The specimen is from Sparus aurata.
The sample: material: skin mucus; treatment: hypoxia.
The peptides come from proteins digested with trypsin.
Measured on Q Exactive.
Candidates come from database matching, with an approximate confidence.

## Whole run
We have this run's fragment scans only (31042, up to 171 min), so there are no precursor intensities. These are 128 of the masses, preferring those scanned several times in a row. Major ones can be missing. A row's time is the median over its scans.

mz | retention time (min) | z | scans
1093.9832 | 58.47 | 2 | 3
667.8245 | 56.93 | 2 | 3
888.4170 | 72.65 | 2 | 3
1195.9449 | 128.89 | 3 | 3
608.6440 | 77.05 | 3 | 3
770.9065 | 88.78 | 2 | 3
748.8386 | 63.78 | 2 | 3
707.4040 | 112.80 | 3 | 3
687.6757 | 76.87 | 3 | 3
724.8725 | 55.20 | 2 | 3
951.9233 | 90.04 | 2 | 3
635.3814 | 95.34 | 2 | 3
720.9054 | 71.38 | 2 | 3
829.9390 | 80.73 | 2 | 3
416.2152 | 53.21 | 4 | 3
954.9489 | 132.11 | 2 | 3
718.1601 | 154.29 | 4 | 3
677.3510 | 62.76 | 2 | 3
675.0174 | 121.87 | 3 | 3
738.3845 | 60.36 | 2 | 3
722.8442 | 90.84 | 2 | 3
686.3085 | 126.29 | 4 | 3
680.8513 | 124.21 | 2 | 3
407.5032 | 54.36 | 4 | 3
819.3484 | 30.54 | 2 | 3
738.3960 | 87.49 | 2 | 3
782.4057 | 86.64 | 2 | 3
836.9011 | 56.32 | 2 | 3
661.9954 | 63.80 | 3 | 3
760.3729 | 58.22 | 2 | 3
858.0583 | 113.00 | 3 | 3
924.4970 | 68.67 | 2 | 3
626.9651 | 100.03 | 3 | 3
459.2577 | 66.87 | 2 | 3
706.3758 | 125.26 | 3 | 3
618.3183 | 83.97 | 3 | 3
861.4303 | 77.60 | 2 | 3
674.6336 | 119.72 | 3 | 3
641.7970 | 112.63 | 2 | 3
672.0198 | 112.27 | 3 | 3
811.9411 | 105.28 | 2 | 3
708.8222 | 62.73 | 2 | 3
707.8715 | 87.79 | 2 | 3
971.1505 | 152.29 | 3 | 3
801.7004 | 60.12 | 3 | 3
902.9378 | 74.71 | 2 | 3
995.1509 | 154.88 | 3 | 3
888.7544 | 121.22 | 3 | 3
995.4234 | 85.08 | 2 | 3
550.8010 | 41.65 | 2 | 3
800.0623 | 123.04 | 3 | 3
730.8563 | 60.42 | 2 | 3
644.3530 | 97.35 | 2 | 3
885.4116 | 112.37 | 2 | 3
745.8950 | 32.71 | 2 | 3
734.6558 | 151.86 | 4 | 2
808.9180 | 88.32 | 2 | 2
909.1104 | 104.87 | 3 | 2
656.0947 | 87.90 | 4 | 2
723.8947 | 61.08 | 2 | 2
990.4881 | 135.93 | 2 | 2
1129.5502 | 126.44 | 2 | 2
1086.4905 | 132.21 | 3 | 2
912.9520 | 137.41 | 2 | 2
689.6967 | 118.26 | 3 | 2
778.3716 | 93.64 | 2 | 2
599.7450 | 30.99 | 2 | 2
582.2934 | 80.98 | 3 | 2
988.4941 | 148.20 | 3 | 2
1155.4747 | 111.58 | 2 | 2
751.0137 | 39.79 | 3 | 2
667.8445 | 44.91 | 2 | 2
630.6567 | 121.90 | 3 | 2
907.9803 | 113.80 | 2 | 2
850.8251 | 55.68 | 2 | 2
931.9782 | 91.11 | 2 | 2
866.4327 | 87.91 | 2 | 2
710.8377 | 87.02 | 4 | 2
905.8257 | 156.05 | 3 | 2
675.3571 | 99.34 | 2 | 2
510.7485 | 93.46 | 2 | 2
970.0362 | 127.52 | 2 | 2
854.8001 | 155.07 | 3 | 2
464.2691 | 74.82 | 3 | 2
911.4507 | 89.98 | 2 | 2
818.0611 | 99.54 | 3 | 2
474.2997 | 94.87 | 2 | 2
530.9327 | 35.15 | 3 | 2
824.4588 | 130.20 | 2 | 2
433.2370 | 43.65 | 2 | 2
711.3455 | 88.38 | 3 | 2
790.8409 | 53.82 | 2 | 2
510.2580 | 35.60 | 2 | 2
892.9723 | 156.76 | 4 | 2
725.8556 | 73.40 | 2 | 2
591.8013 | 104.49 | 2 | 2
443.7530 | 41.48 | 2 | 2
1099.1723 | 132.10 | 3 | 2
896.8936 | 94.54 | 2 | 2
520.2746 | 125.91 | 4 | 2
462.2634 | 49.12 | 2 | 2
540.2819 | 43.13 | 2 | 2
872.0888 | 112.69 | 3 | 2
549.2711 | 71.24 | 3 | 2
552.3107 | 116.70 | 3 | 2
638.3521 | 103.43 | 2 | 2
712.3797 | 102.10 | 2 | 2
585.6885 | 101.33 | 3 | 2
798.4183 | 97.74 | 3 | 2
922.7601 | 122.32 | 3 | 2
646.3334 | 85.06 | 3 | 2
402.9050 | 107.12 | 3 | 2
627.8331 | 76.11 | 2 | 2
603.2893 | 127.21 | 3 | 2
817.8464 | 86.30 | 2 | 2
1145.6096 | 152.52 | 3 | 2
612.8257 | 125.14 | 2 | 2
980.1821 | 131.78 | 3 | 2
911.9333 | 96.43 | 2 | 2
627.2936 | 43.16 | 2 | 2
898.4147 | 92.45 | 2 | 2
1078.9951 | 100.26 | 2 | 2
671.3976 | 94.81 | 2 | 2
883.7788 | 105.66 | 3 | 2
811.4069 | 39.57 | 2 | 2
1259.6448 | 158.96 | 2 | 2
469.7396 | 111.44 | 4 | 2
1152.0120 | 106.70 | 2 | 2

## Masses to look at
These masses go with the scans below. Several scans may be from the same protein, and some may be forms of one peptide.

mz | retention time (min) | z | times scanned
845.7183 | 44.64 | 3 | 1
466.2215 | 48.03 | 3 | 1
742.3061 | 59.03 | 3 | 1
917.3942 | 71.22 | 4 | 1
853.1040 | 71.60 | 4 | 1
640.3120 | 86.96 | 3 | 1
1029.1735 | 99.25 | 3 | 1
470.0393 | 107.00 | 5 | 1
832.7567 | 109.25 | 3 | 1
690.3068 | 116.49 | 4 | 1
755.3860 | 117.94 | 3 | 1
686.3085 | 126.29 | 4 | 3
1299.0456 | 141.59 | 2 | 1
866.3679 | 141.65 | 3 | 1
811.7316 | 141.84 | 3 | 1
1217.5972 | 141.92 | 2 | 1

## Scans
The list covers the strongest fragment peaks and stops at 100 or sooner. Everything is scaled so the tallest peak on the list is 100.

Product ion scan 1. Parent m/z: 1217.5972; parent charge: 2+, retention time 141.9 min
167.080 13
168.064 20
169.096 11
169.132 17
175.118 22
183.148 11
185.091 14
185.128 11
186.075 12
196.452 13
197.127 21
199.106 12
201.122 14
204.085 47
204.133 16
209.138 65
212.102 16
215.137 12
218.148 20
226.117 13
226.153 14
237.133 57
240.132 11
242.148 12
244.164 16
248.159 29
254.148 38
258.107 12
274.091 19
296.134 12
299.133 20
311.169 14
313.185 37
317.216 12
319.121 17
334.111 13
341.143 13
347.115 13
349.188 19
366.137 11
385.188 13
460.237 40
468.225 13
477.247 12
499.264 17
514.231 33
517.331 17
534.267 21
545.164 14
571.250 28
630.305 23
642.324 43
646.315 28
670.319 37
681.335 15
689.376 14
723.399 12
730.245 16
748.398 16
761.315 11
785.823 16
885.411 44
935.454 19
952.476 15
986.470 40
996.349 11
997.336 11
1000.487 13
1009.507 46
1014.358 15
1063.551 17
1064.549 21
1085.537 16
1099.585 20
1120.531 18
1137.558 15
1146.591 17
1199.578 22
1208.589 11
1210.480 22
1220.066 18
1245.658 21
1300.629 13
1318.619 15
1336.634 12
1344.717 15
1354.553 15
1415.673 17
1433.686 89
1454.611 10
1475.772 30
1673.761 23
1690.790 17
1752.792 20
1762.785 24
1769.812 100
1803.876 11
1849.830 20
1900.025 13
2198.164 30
Interpretation: LAQWMIQEPHNVGTFFGC[Carbamidomethyl]IGK at M+1 (prob. 99%)
Annotation:
185.128 b2
204.133 y2
313.185 b3
317.216 y3
477.247 y4
499.264 b4
534.267 y5
630.305 b5
681.335 y6
986.470 y9
1000.487 b8
1085.537 y10
1199.578 y11
1318.619 y12-18
1336.634 y12
1415.673 y13-18
1433.686 y13
1673.761 y15-17
1690.790 y15
1803.876 y16

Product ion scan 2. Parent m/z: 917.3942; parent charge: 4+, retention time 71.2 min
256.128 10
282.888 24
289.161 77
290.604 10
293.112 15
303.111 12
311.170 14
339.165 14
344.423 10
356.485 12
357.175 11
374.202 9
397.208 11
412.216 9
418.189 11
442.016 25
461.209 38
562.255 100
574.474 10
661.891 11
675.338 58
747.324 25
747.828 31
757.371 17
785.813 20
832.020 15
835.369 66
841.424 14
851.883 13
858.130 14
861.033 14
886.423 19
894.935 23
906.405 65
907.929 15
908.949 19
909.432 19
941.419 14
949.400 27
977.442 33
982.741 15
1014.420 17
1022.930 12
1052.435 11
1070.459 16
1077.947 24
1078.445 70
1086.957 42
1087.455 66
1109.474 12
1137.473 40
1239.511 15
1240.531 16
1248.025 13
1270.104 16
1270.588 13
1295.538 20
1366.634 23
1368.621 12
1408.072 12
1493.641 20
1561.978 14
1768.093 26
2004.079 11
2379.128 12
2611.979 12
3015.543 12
Interpretation: QKAEDAHIDAHYYEQDEEPTGTC[Carbamidomethyl]AAC[Carbamidomethyl]ITGDNR at M+1 (prob. 85%)
Annotation:
256.128 PTG internal
289.161 y2
293.112 YE internal
303.111 C[Carbamidomethyl]AA internal
311.170 b3-17
357.175 PTGT internal
418.189 y7(2+)
461.209 y4
562.255 y5
675.338 y6
747.324 y14(2+)
747.828 y14(2+) iso1
835.369 y7
906.405 y8
949.400 b16-17(2+)
977.442 y9
1077.947 b18-18(2+)
1078.445 b18-17(2+)
1086.957 b18(2+)
1087.455 b18(2+) iso1
1137.473 y10
1295.538 y12
1493.641 y14

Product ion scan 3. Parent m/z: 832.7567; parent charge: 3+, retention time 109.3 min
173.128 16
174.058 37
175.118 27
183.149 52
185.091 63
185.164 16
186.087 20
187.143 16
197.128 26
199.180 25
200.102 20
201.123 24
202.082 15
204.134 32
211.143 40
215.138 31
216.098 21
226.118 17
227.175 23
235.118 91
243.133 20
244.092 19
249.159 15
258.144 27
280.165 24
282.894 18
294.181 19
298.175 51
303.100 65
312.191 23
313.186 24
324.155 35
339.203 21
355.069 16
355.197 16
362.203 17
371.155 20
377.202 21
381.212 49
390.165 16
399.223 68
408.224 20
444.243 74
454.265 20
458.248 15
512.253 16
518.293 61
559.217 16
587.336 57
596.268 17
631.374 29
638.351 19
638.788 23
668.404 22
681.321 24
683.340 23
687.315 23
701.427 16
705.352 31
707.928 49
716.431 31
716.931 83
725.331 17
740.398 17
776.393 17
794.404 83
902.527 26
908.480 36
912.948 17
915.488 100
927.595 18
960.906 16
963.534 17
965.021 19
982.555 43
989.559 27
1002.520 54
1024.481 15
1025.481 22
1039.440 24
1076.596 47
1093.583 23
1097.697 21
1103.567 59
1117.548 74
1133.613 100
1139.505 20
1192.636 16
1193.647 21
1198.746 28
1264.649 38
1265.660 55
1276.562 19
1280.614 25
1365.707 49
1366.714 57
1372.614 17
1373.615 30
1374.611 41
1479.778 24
Interpretation: APASGPAELPPEYLTSPLSQQSQK (prob. 90%)
Annotation:
258.144 y2-17
362.203 y3
458.248 y8(2+)
681.321 b8
705.352 y6
776.393 b9-18
794.404 b9
908.480 y16(2+)
915.488 y8
1002.520 y9
1103.567 y10
1117.548 b12
1280.614 b13
Probably mixed in: SPLTMGSSGTLISNLGK/2 at m/z 831.94, with b2 185.091, y2 204.134, b3 298.175, b4 399.223, y5 518.293, y6 631.374, y9 902.527, y10 989.559, y11 1076.596, y12 1133.613, y13 1264.649, y14 1365.707

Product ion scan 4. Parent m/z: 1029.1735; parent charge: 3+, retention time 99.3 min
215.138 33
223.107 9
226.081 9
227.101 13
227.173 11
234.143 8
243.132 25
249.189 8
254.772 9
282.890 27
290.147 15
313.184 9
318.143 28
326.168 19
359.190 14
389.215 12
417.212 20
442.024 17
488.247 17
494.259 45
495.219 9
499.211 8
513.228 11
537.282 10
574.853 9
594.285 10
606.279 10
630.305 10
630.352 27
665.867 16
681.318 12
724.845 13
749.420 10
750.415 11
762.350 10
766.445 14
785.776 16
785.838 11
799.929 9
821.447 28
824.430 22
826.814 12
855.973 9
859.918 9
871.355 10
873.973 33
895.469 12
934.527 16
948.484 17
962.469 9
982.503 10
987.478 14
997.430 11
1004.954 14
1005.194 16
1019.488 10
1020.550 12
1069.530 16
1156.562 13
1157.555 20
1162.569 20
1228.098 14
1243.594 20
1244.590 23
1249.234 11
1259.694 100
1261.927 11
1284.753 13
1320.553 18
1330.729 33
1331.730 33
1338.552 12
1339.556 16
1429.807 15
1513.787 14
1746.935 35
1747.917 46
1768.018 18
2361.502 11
Interpretation: unknown

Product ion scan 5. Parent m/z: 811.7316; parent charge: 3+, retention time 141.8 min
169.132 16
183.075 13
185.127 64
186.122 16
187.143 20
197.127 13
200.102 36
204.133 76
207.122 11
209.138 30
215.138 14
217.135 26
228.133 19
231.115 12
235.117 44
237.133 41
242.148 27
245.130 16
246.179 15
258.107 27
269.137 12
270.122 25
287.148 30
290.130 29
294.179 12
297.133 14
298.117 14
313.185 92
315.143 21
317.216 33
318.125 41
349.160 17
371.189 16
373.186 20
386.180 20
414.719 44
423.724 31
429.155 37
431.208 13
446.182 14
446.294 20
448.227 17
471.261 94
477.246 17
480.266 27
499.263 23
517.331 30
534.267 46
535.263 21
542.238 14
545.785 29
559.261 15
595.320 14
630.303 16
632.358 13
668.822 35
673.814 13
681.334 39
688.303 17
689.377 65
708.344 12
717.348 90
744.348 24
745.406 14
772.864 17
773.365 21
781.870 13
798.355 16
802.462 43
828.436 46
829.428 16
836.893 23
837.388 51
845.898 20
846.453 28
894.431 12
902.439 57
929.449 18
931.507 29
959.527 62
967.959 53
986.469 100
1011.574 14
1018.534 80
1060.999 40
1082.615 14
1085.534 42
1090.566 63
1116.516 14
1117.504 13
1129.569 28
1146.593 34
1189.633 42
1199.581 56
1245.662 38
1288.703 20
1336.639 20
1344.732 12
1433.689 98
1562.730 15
Interpretation: LAQWMIQEPHNVGTFFGC[Carbamidomethyl]IGK (prob. 99%)
Annotation:
185.127 b2
186.122 y2-18
200.102 AQ internal
204.133 y2
207.122 PH-28 internal
217.135 MI-28 internal
235.117 PH internal
242.148 IQ internal
245.130 MI internal
258.107 QE internal
287.148 QW-28 internal
290.130 WM-28 internal
313.185 b3
315.143 QW internal
317.216 y3
318.125 WM internal
349.160 PHN internal
371.189 IQE internal
373.186 MIQ internal
386.180 AQW internal
431.208 WMI internal
446.182 QWM internal
448.227 PHNV internal
477.246 y4
499.263 b4
534.267 y5
630.303 b5
668.822 y12(2+)
681.334 y6
708.344 y13-18(2+)
717.348 y13(2+)
744.348 b13-17(2+)
772.864 y14-18(2+)
773.365 y14-18(2+) iso1
781.870 y14(2+)
836.893 y15-18(2+)
837.388 y15-17(2+)
845.898 y15(2+)
902.439 y16(2+)
929.449 y8
967.959 y17(2+)
986.469 y9
1060.999 y18(2+)
1085.534 y10
1116.516 y19-17(2+)
1199.581 y11
1336.639 y12
1433.689 y13
1562.730 y14

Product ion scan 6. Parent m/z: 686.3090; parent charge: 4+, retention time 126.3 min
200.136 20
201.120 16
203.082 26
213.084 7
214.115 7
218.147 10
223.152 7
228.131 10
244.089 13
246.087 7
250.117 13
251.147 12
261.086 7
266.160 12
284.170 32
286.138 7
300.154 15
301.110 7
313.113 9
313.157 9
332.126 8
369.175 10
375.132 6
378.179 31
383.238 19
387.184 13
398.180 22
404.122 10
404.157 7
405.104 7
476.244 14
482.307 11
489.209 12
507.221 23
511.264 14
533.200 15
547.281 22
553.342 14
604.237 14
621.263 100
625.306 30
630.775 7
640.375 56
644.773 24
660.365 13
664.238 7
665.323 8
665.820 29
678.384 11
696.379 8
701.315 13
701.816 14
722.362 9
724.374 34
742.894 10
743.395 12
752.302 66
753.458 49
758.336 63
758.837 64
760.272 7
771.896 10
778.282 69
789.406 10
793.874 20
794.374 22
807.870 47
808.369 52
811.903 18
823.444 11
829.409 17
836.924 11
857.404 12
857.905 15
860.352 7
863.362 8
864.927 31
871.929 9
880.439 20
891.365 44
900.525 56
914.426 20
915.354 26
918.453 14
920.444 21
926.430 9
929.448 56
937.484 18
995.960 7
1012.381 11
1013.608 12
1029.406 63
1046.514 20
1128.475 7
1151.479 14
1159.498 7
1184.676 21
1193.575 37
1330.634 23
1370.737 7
Interpretation: KC[Carbamidomethyl]DEMGGIPYHINVVNYMNEC[Carbamidomethyl]AK (prob. 99%)
Annotation:
200.136 y2-18
201.120 y2-17
218.147 y2
228.131 GGI internal
246.087 MGG internal
375.132 MNE internal
378.179 y3
398.180 PYH internal
404.122 NEC[Carbamidomethyl] internal
404.157 b3
405.104 C[Carbamidomethyl]DE internal
489.209 y4-18
507.221 y4
511.264 IPYH internal
533.200 b4
604.237 y5-17
621.263 y5
625.306 PYHIN internal
644.773 b11(2+)
664.238 b5
701.315 b12(2+)
701.816 b12(2+) iso1
724.374 PYHINV internal
752.302 y6
758.336 b13(2+)
758.837 b13(2+) iso1
760.272 b7-18
778.282 b7
807.870 b14(2+)
808.369 b14(2+) iso1
857.404 b15(2+)
857.905 b15(2+) iso1
891.365 b8
914.426 b16(2+)
926.430 y15(2+)
995.960 b17(2+)
1012.381 y8-17
1029.406 y8
1128.475 y9
1151.479 b10

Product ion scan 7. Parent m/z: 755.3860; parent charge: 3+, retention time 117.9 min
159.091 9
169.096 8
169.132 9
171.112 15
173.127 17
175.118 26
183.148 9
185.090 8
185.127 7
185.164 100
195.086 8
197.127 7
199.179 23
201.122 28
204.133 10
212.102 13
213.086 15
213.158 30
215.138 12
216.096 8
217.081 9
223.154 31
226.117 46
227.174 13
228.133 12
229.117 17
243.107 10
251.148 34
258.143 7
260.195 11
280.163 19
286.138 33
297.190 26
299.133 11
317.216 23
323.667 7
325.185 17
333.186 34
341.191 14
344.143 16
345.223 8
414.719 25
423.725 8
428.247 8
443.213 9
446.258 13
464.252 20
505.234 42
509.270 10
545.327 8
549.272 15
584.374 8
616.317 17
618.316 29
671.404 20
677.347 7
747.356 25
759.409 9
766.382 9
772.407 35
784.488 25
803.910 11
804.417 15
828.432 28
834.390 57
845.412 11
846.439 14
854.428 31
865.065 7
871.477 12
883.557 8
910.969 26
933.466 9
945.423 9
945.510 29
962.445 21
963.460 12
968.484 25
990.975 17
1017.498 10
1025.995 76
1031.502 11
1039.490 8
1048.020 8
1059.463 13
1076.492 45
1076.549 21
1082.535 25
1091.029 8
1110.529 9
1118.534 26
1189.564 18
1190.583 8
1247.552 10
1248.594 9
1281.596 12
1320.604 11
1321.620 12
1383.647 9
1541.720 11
Interpretation: no reliable match

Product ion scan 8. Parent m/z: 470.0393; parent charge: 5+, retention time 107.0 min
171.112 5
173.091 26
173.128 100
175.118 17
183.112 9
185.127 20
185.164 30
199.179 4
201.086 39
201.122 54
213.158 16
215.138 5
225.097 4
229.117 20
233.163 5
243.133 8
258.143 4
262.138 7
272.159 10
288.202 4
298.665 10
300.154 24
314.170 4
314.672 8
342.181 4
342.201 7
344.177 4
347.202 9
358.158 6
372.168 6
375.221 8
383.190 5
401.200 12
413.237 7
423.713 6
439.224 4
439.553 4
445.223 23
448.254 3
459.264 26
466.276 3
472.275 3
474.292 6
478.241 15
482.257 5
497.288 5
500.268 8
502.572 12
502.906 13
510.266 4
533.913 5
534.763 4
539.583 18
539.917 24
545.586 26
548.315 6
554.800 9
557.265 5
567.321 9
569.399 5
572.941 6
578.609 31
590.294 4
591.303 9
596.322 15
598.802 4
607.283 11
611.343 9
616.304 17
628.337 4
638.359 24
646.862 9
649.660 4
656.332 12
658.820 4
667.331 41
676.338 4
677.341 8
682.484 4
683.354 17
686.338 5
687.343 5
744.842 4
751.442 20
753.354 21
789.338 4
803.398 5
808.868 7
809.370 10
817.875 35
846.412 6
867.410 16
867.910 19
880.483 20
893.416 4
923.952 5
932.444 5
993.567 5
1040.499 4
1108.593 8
Interpretation: SLAEVLVEGDHRGHYSHGLNR (prob. 99%)
Annotation:
171.112 GL internal
173.091 AE-28 internal
173.128 a2
175.118 y1
183.112 b2-18
185.127 LA internal
185.164 VL-28 internal
201.086 AE internal
201.122 b2
213.158 VL internal
225.097 SH internal
229.117 EV internal
272.159 b3
298.665 y5(2+)
300.154 AEV internal
314.170 LAE internal
342.181 y6(2+)
342.201 EVL internal
383.190 b4-18
401.200 b4
413.237 LAEV internal
423.713 y7(2+)
445.223 y11(3+)
459.264 y4
472.275 a5
482.257 b5-18
500.268 b5
502.572 y13(3+)
502.906 y13(3+) iso1
545.586 y14(3+)
578.609 y15(3+)
590.294 y10-17(2+)
596.322 y5
598.802 y10(2+)
616.304 y16(3+)
658.820 y11-17(2+)
667.331 y11(2+)
683.354 y6
744.842 y13-17(2+)
753.354 y13(2+)
808.868 y14-18(2+)
809.370 y14-17(2+)
817.875 y14(2+)
846.412 y7
867.410 y15(2+)
867.910 y15(2+) iso1
923.952 y16(2+)
1040.499 y9

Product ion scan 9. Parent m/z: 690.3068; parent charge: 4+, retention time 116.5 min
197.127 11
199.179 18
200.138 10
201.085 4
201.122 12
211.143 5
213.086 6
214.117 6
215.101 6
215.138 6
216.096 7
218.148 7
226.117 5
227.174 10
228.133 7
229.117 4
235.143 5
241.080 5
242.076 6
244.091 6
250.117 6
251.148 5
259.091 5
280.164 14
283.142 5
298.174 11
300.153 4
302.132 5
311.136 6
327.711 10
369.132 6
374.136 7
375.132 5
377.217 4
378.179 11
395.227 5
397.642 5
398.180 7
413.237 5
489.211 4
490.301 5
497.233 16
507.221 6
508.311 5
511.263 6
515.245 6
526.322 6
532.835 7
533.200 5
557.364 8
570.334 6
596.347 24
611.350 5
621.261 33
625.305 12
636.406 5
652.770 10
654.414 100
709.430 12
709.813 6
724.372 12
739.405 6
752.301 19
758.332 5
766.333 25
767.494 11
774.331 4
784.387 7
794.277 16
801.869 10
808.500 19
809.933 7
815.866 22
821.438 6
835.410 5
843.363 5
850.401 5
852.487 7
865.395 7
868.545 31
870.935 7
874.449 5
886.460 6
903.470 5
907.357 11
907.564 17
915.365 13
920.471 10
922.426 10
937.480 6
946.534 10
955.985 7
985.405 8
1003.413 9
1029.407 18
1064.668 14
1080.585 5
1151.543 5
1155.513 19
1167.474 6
Relative to scan 6, this peptide measures about 15.99 Da heavier. The peaks in common include that scan's b4, y2, y3, y4, y5, y6 and y8. Shifted by that mass, divided by the ion's charge: that scan's b7 to 794.277, b8 to 907.357, b10 to 1167.474, b11(2+) to 652.770, b13(2+) to 766.333.
Interpretation: KC[Carbamidomethyl]DEM[Oxidation]GGIPYHINVVNYMNEC[Carbamidomethyl]AK (prob. 99%)
Annotation:
200.138 y2-18
201.122 y2-17
218.148 y2
228.133 GGI internal
302.132 y5-18(2+)
311.136 y5(2+)
369.132 b6(2+)
375.132 MNE internal
378.179 y3
397.642 b7(2+)
398.180 PYH internal
489.211 y4-18
507.221 y4
511.263 IPYH internal
533.200 b4
621.261 y5
625.305 PYHIN internal
652.770 b11(2+)
724.372 PYHINV internal
752.301 y6
766.333 b13(2+)
794.277 b7
815.866 b14(2+)
843.363 b8-64
865.395 b15(2+)
907.357 b8
915.365 y7
922.426 b16(2+)
1029.407 y8
1167.474 b10

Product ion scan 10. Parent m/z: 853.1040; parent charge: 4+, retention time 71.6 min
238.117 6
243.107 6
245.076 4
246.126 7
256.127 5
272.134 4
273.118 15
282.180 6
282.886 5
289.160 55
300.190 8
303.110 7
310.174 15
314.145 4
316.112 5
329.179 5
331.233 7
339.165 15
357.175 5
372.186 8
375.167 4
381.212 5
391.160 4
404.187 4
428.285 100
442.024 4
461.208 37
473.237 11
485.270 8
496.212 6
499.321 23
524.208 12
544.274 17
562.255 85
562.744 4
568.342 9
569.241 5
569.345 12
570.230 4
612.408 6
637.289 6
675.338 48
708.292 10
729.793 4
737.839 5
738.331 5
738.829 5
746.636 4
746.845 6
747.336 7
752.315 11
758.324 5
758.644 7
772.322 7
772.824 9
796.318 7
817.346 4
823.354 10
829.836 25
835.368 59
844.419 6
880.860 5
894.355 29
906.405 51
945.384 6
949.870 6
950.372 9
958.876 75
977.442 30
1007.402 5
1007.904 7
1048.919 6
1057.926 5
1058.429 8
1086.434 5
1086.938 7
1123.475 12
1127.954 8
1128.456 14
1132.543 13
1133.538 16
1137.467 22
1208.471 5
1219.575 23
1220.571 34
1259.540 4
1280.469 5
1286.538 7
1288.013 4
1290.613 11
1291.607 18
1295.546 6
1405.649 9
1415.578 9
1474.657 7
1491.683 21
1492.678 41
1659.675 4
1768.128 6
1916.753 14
Interpretation: AEDAHIDAHYYEQDEEPTGTC[Carbamidomethyl]AAC[Carbamidomethyl]ITGDNR (prob. 99%)
Annotation:
238.117 PTG-18 internal
245.076 ED internal
256.127 PTG internal
272.134 y2-17
273.118 y5-17(2+)
289.160 y2
303.110 C[Carbamidomethyl]AA internal
316.112 b3
357.175 PTGT internal
375.167 b10(3+)
404.187 y3
461.208 y4
496.212 a5
524.208 b5
562.255 y5
569.241 y10(2+)
637.289 b6
675.338 y6
708.292 b12(2+)
752.315 b7
772.322 b13(2+)
772.824 b13(2+) iso1
823.354 b8
829.836 b14(2+)
835.368 y7
894.355 b15(2+)
906.405 y8
949.870 b16-18(2+)
950.372 b16-17(2+)
958.876 b16(2+)
977.442 y9
1007.402 b17(2+)
1007.904 b17(2+) iso1
1048.919 b18-18(2+)
1057.926 b18(2+)
1058.429 b18(2+) iso1
1086.434 b19(2+)
1086.938 b19(2+) iso1
1123.475 b10
1127.954 b20-18(2+)
1128.456 b20-17(2+)
1137.467 y10
1208.471 b21-17(2+)
1286.538 b11
1288.013 b23(2+)
1295.546 y12
1415.578 b12
1916.753 b16

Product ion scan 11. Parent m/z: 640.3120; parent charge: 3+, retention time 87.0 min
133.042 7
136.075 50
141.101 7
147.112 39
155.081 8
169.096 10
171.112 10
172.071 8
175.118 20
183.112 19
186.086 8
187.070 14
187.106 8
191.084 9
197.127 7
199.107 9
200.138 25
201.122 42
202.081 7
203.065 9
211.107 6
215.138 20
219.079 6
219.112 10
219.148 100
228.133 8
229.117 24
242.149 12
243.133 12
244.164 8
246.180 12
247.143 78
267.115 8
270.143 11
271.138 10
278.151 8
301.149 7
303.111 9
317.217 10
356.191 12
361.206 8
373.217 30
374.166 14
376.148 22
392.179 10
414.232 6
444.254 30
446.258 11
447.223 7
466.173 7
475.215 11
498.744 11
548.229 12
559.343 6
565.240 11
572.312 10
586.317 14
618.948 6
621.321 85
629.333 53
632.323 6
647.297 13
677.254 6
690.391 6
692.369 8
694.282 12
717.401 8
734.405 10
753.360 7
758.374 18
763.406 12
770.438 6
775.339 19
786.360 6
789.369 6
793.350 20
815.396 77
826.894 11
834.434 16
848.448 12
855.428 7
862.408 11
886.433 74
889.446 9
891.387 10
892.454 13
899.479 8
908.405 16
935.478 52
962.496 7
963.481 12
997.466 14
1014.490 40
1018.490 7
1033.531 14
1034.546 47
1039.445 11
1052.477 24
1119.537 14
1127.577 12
Interpretation: unassigned

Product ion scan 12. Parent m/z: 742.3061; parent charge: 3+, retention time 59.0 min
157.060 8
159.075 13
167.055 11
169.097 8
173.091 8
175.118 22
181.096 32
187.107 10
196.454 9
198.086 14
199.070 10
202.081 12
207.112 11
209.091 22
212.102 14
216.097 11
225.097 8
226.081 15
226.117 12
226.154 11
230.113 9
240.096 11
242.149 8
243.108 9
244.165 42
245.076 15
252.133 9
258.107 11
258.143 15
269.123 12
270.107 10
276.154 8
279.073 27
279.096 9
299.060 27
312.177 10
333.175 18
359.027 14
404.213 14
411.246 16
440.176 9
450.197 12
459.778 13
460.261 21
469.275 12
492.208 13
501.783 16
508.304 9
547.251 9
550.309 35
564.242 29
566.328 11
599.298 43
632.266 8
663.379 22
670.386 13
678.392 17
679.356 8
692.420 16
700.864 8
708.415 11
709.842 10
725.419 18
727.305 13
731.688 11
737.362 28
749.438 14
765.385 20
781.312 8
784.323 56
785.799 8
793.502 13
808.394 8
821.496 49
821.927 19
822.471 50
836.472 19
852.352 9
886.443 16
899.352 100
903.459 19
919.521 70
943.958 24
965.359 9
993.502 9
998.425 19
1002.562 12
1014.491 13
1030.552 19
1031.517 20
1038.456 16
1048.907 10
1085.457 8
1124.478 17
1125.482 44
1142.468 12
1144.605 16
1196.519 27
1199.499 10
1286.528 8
Interpretation: FSQEMSAASSGGSVDGYC[Carbamidomethyl]AGEK (prob. 99%)
Annotation:
202.081 SGG internal
207.112 a2
212.102 SAA-18 internal
230.113 SAA internal
240.096 AGE-18 internal
258.107 AGE internal
258.143 y2-18
276.154 y2
333.175 y3
404.213 y4
492.208 b4
564.242 y5
727.305 y6
781.312 b7
784.323 y7
852.352 b8
899.352 y8
998.425 y9
1085.457 y10
1142.468 y11
1199.499 y12
1286.528 y13

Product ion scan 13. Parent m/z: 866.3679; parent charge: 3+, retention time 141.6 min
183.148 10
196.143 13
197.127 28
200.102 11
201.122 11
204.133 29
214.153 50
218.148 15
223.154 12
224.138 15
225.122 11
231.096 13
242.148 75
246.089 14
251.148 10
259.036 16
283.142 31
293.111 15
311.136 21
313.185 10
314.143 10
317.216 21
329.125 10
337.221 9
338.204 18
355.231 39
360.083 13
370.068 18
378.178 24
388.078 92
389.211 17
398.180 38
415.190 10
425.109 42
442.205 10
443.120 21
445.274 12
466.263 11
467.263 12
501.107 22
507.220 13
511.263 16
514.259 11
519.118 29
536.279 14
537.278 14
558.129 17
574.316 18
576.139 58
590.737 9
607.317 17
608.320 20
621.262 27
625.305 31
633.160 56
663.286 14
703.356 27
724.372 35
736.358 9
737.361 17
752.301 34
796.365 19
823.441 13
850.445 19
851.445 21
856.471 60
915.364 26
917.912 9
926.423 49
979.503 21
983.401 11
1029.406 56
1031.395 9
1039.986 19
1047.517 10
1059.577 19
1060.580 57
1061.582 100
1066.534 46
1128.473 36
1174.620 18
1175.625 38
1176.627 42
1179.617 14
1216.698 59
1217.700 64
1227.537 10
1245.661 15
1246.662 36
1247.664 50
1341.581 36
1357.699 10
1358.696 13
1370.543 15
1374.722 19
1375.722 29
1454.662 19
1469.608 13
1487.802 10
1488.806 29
Relative to scan 6, this peptide measures about 145.13 Da lighter. Shared peaks include that scan's y2, y3, y4, y5, y6, y8, y9 and y15(2+). Shifted by that mass: scan 6's b3 to 259.036 (b2 here), b4 to 388.078 (b3 here), b5 to 519.118 (b4 here), b7 to 633.160 (b6 here).
Interpretation: C[Pyro-carbamidomethyl]DEMGGIPYHINVVNYMNEC[Carbamidomethyl]AK (prob. 75%)
Annotation:
201.122 y2-17
218.148 y2
246.089 MGG internal
259.036 b2
311.136 y5(2+)
313.185 NVV internal
360.083 a3
370.068 b3-18
378.178 y3
388.078 b3
398.180 PYH internal
501.107 b4-18
507.220 y4
511.263 IPYH internal
519.118 b4
558.129 b5-18
576.139 b5
621.262 y5
625.305 PYHIN internal
633.160 b6
724.372 PYHINV internal
752.301 y6
796.365 y13(2+)
915.364 y7
917.912 y15-17(2+)
926.423 y15(2+)
1029.406 y8
1039.986 y18(2+)
1128.473 y9
1227.537 y10
1341.581 y11
1370.543 b12
1454.662 y12
1469.608 b13

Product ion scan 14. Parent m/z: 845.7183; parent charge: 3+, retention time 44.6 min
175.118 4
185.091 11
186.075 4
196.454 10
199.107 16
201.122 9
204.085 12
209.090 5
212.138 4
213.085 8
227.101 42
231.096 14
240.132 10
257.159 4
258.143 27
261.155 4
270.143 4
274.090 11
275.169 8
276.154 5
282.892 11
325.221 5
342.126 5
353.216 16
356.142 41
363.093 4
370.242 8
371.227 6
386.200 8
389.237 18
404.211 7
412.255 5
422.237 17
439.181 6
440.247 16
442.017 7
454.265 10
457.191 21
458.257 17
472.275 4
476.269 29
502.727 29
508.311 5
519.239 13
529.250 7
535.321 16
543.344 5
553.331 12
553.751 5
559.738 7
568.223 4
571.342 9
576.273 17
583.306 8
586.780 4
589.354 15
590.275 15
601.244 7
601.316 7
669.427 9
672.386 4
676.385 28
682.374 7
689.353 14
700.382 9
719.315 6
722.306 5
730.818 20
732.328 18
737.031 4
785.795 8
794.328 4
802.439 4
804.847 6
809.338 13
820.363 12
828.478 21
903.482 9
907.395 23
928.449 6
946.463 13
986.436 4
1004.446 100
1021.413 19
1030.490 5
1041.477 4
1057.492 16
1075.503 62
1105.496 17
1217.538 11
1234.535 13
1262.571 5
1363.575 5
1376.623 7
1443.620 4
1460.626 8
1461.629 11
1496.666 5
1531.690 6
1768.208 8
Interpretation: KLQSC[Carbamidomethyl]DLTEPEETPSTEADEQK (prob. 99%)
Annotation:
185.091 PS internal
199.107 TP internal
209.090 EP-18 internal
213.085 TE-18 internal
227.101 EP internal
231.096 TE internal
257.159 y2-18
258.143 y2-17
275.169 y2
353.216 b3-17
356.142 EPE internal
363.093 SC[Carbamidomethyl]D internal
370.242 b3
386.200 y3-18
404.211 y3
440.247 b4-17
457.191 TEPE internal
502.727 y9(2+)
519.239 y4
529.250 b9-18(2+)
586.780 b10(2+)
590.275 y5
601.244 PSTEAD internal
719.315 y6
722.306 y13-17(2+)
730.818 y13(2+)
732.328 b6
820.363 y7
907.395 y8
928.449 b8-18
946.463 b8
986.436 y9-18
1004.446 y9
1057.492 b9-18
1075.503 b9
1105.496 y10
1234.535 y11
1363.575 y12
1460.626 y13
1461.629 y13 iso1
1531.690 b13

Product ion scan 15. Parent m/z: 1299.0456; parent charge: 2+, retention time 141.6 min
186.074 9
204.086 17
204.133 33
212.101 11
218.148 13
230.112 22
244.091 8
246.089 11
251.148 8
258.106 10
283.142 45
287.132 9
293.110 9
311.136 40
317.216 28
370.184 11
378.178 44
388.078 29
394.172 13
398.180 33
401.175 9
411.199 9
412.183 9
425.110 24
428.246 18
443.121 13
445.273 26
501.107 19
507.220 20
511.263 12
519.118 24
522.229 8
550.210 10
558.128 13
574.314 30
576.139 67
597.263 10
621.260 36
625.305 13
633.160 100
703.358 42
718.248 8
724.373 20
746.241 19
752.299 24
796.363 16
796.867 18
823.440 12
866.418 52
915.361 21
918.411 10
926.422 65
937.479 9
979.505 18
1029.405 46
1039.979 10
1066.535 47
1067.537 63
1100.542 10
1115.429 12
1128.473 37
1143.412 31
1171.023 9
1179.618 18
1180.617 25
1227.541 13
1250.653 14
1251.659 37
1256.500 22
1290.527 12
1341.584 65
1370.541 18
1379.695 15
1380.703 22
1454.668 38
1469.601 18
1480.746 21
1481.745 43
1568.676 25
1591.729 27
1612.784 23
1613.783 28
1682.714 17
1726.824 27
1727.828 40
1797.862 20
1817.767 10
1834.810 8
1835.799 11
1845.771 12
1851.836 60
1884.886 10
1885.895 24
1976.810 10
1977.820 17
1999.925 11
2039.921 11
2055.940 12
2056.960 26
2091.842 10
Compared with scan 6, this peptide measures about 145.13 Da lighter. The peaks in common include that scan's y2, y3, y4, y5, y6, y8, y9 and y15(2+). Moved by the same mass: that scan's b4 to 388.078 (b3 here), b5 to 519.118 (b4 here), b7 to 633.160 (b6 here), b8 to 746.241 (b7 here).
Interpretation: C[Pyro-carbamidomethyl]DEMGGIPYHINVVNYMNEC[Carbamidomethyl]AK (prob. 70%)
Annotation:
218.148 y2
244.091 NE internal
246.089 MN internal
251.148 HI internal
378.178 y3
388.078 b3
398.180 PYH internal
501.107 b4-18
507.220 y4
511.263 IPYH internal
519.118 b4
558.128 b5-18
576.139 b5
621.260 y5
625.305 PYHIN internal
633.160 b6
718.248 a7
724.373 PYHINV internal
746.241 b7
752.299 y6
796.363 y13(2+)
796.867 y13(2+) iso1
915.361 y7
926.422 y15(2+)
1029.405 y8
1039.979 y18(2+)
1128.473 y9
1143.412 b10
1227.541 y10
1256.500 b11
1290.527 p-17(2+)
1341.584 y11
1370.541 b12
1454.668 y12
1469.601 b13
1568.676 b14
1591.729 y13
1682.714 b15
1834.810 y15-17
1835.799 y15-17 iso1
1845.771 b16
1851.836 y15
1976.810 b17
1977.820 b17 iso1

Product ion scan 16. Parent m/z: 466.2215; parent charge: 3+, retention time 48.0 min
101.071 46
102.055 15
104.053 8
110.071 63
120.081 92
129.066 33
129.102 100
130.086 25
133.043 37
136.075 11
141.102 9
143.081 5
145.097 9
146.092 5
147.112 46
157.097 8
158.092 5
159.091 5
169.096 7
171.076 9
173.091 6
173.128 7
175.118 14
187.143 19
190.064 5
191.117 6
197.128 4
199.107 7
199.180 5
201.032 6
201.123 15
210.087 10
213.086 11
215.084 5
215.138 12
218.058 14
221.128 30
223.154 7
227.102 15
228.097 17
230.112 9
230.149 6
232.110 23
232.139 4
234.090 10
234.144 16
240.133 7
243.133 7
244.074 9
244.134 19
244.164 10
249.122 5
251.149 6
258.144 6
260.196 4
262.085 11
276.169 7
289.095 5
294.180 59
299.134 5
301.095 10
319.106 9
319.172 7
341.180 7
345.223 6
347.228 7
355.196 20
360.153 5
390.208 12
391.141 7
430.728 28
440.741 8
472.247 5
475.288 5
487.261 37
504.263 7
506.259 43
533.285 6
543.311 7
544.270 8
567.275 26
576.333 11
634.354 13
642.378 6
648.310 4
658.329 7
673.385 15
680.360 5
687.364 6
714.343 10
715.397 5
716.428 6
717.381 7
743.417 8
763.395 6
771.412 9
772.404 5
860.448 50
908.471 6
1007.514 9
Interpretation: AGC[Carbamidomethyl]TFPEKPDFK (prob. 99%)
Annotation:
101.071 a2
102.055 Imm-E
120.081 Imm-F
129.066 b2
129.102 y1-18
130.086 y1-17
133.043 Imm-C(cam)
147.112 y1
276.169 y2-18
289.095 b3
294.180 y2
301.095 GC[Carbamidomethyl]T-18 internal
319.106 GC[Carbamidomethyl]T internal
341.180 KPD internal
355.196 PEK internal
360.153 PDF internal
430.728 y7(2+)
504.263 y8(2+)
506.259 y4
567.275 PEKPD internal
634.354 y5
714.343 PEKPDF internal
763.395 y6
860.448 y7
1007.514 y8

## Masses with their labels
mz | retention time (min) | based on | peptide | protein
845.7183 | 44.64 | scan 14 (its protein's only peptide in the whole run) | KLQSC[Carbamidomethyl]DLTEPEETPSTEADEQK | WDR4 (rests on one peptide)
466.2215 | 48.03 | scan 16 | AGC[Carbamidomethyl]TFPEKPDFK | ADK
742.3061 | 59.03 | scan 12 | FSQEMSAASSGGSVDGYC[Carbamidomethyl]AGEK | PDXDC1
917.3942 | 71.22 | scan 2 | QKAEDAHIDAHYYEQDEEPTGTC[Carbamidomethyl]AAC[Carbamidomethyl]ITGDNR at M+1 | ADK
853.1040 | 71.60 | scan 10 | AEDAHIDAHYYEQDEEPTGTC[Carbamidomethyl]AAC[Carbamidomethyl]ITGDNR | ADK
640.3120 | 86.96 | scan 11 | unknown | -
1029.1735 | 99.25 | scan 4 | unknown | -
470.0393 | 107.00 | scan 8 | SLAEVLVEGDHRGHYSHGLNR | Uncharacterized oxidoreductase YjmC-like (A0A671UD72)
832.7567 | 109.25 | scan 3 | APASGPAELPPEYLTSPLSQQSQK | HGS
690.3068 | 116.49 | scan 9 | KC[Carbamidomethyl]DEM[Oxidation]GGIPYHINVVNYMNEC[Carbamidomethyl]AK | Uncharacterized oxidoreductase YjmC-like (A0A671UD72)
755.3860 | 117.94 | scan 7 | unknown | -
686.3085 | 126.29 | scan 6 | KC[Carbamidomethyl]DEMGGIPYHINVVNYMNEC[Carbamidomethyl]AK | Uncharacterized oxidoreductase YjmC-like (A0A671UD72)
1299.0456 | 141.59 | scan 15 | C[Pyro-carbamidomethyl]DEMGGIPYHINVVNYMNEC[Carbamidomethyl]AK (uncertain) | Uncharacterized oxidoreductase YjmC-like (A0A671UD72), if the peptide is right
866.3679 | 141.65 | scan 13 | C[Pyro-carbamidomethyl]DEMGGIPYHINVVNYMNEC[Carbamidomethyl]AK (uncertain) | Uncharacterized oxidoreductase YjmC-like (A0A671UD72), if the peptide is right
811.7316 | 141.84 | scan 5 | LAQWMIQEPHNVGTFFGC[Carbamidomethyl]IGK | ADK
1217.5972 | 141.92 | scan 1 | LAQWMIQEPHNVGTFFGC[Carbamidomethyl]IGK at M+1 | ADK

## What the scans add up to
- Scans 1, 2, 5, 10 and 16: 4 peptides of adenosine kinase (ADK, A0A671YU26). These scans cover residues 98-118, 127-158 and 394-405 of its 405 residues.
- Scans 6, 8 and 9: 2 peptides of Uncharacterized oxidoreductase YjmC-like (LOC115587339, A0A671UD72). These scans cover residues 31-51 and 324-346 of its 362 residues. Scans 13 and 15 may belong here too.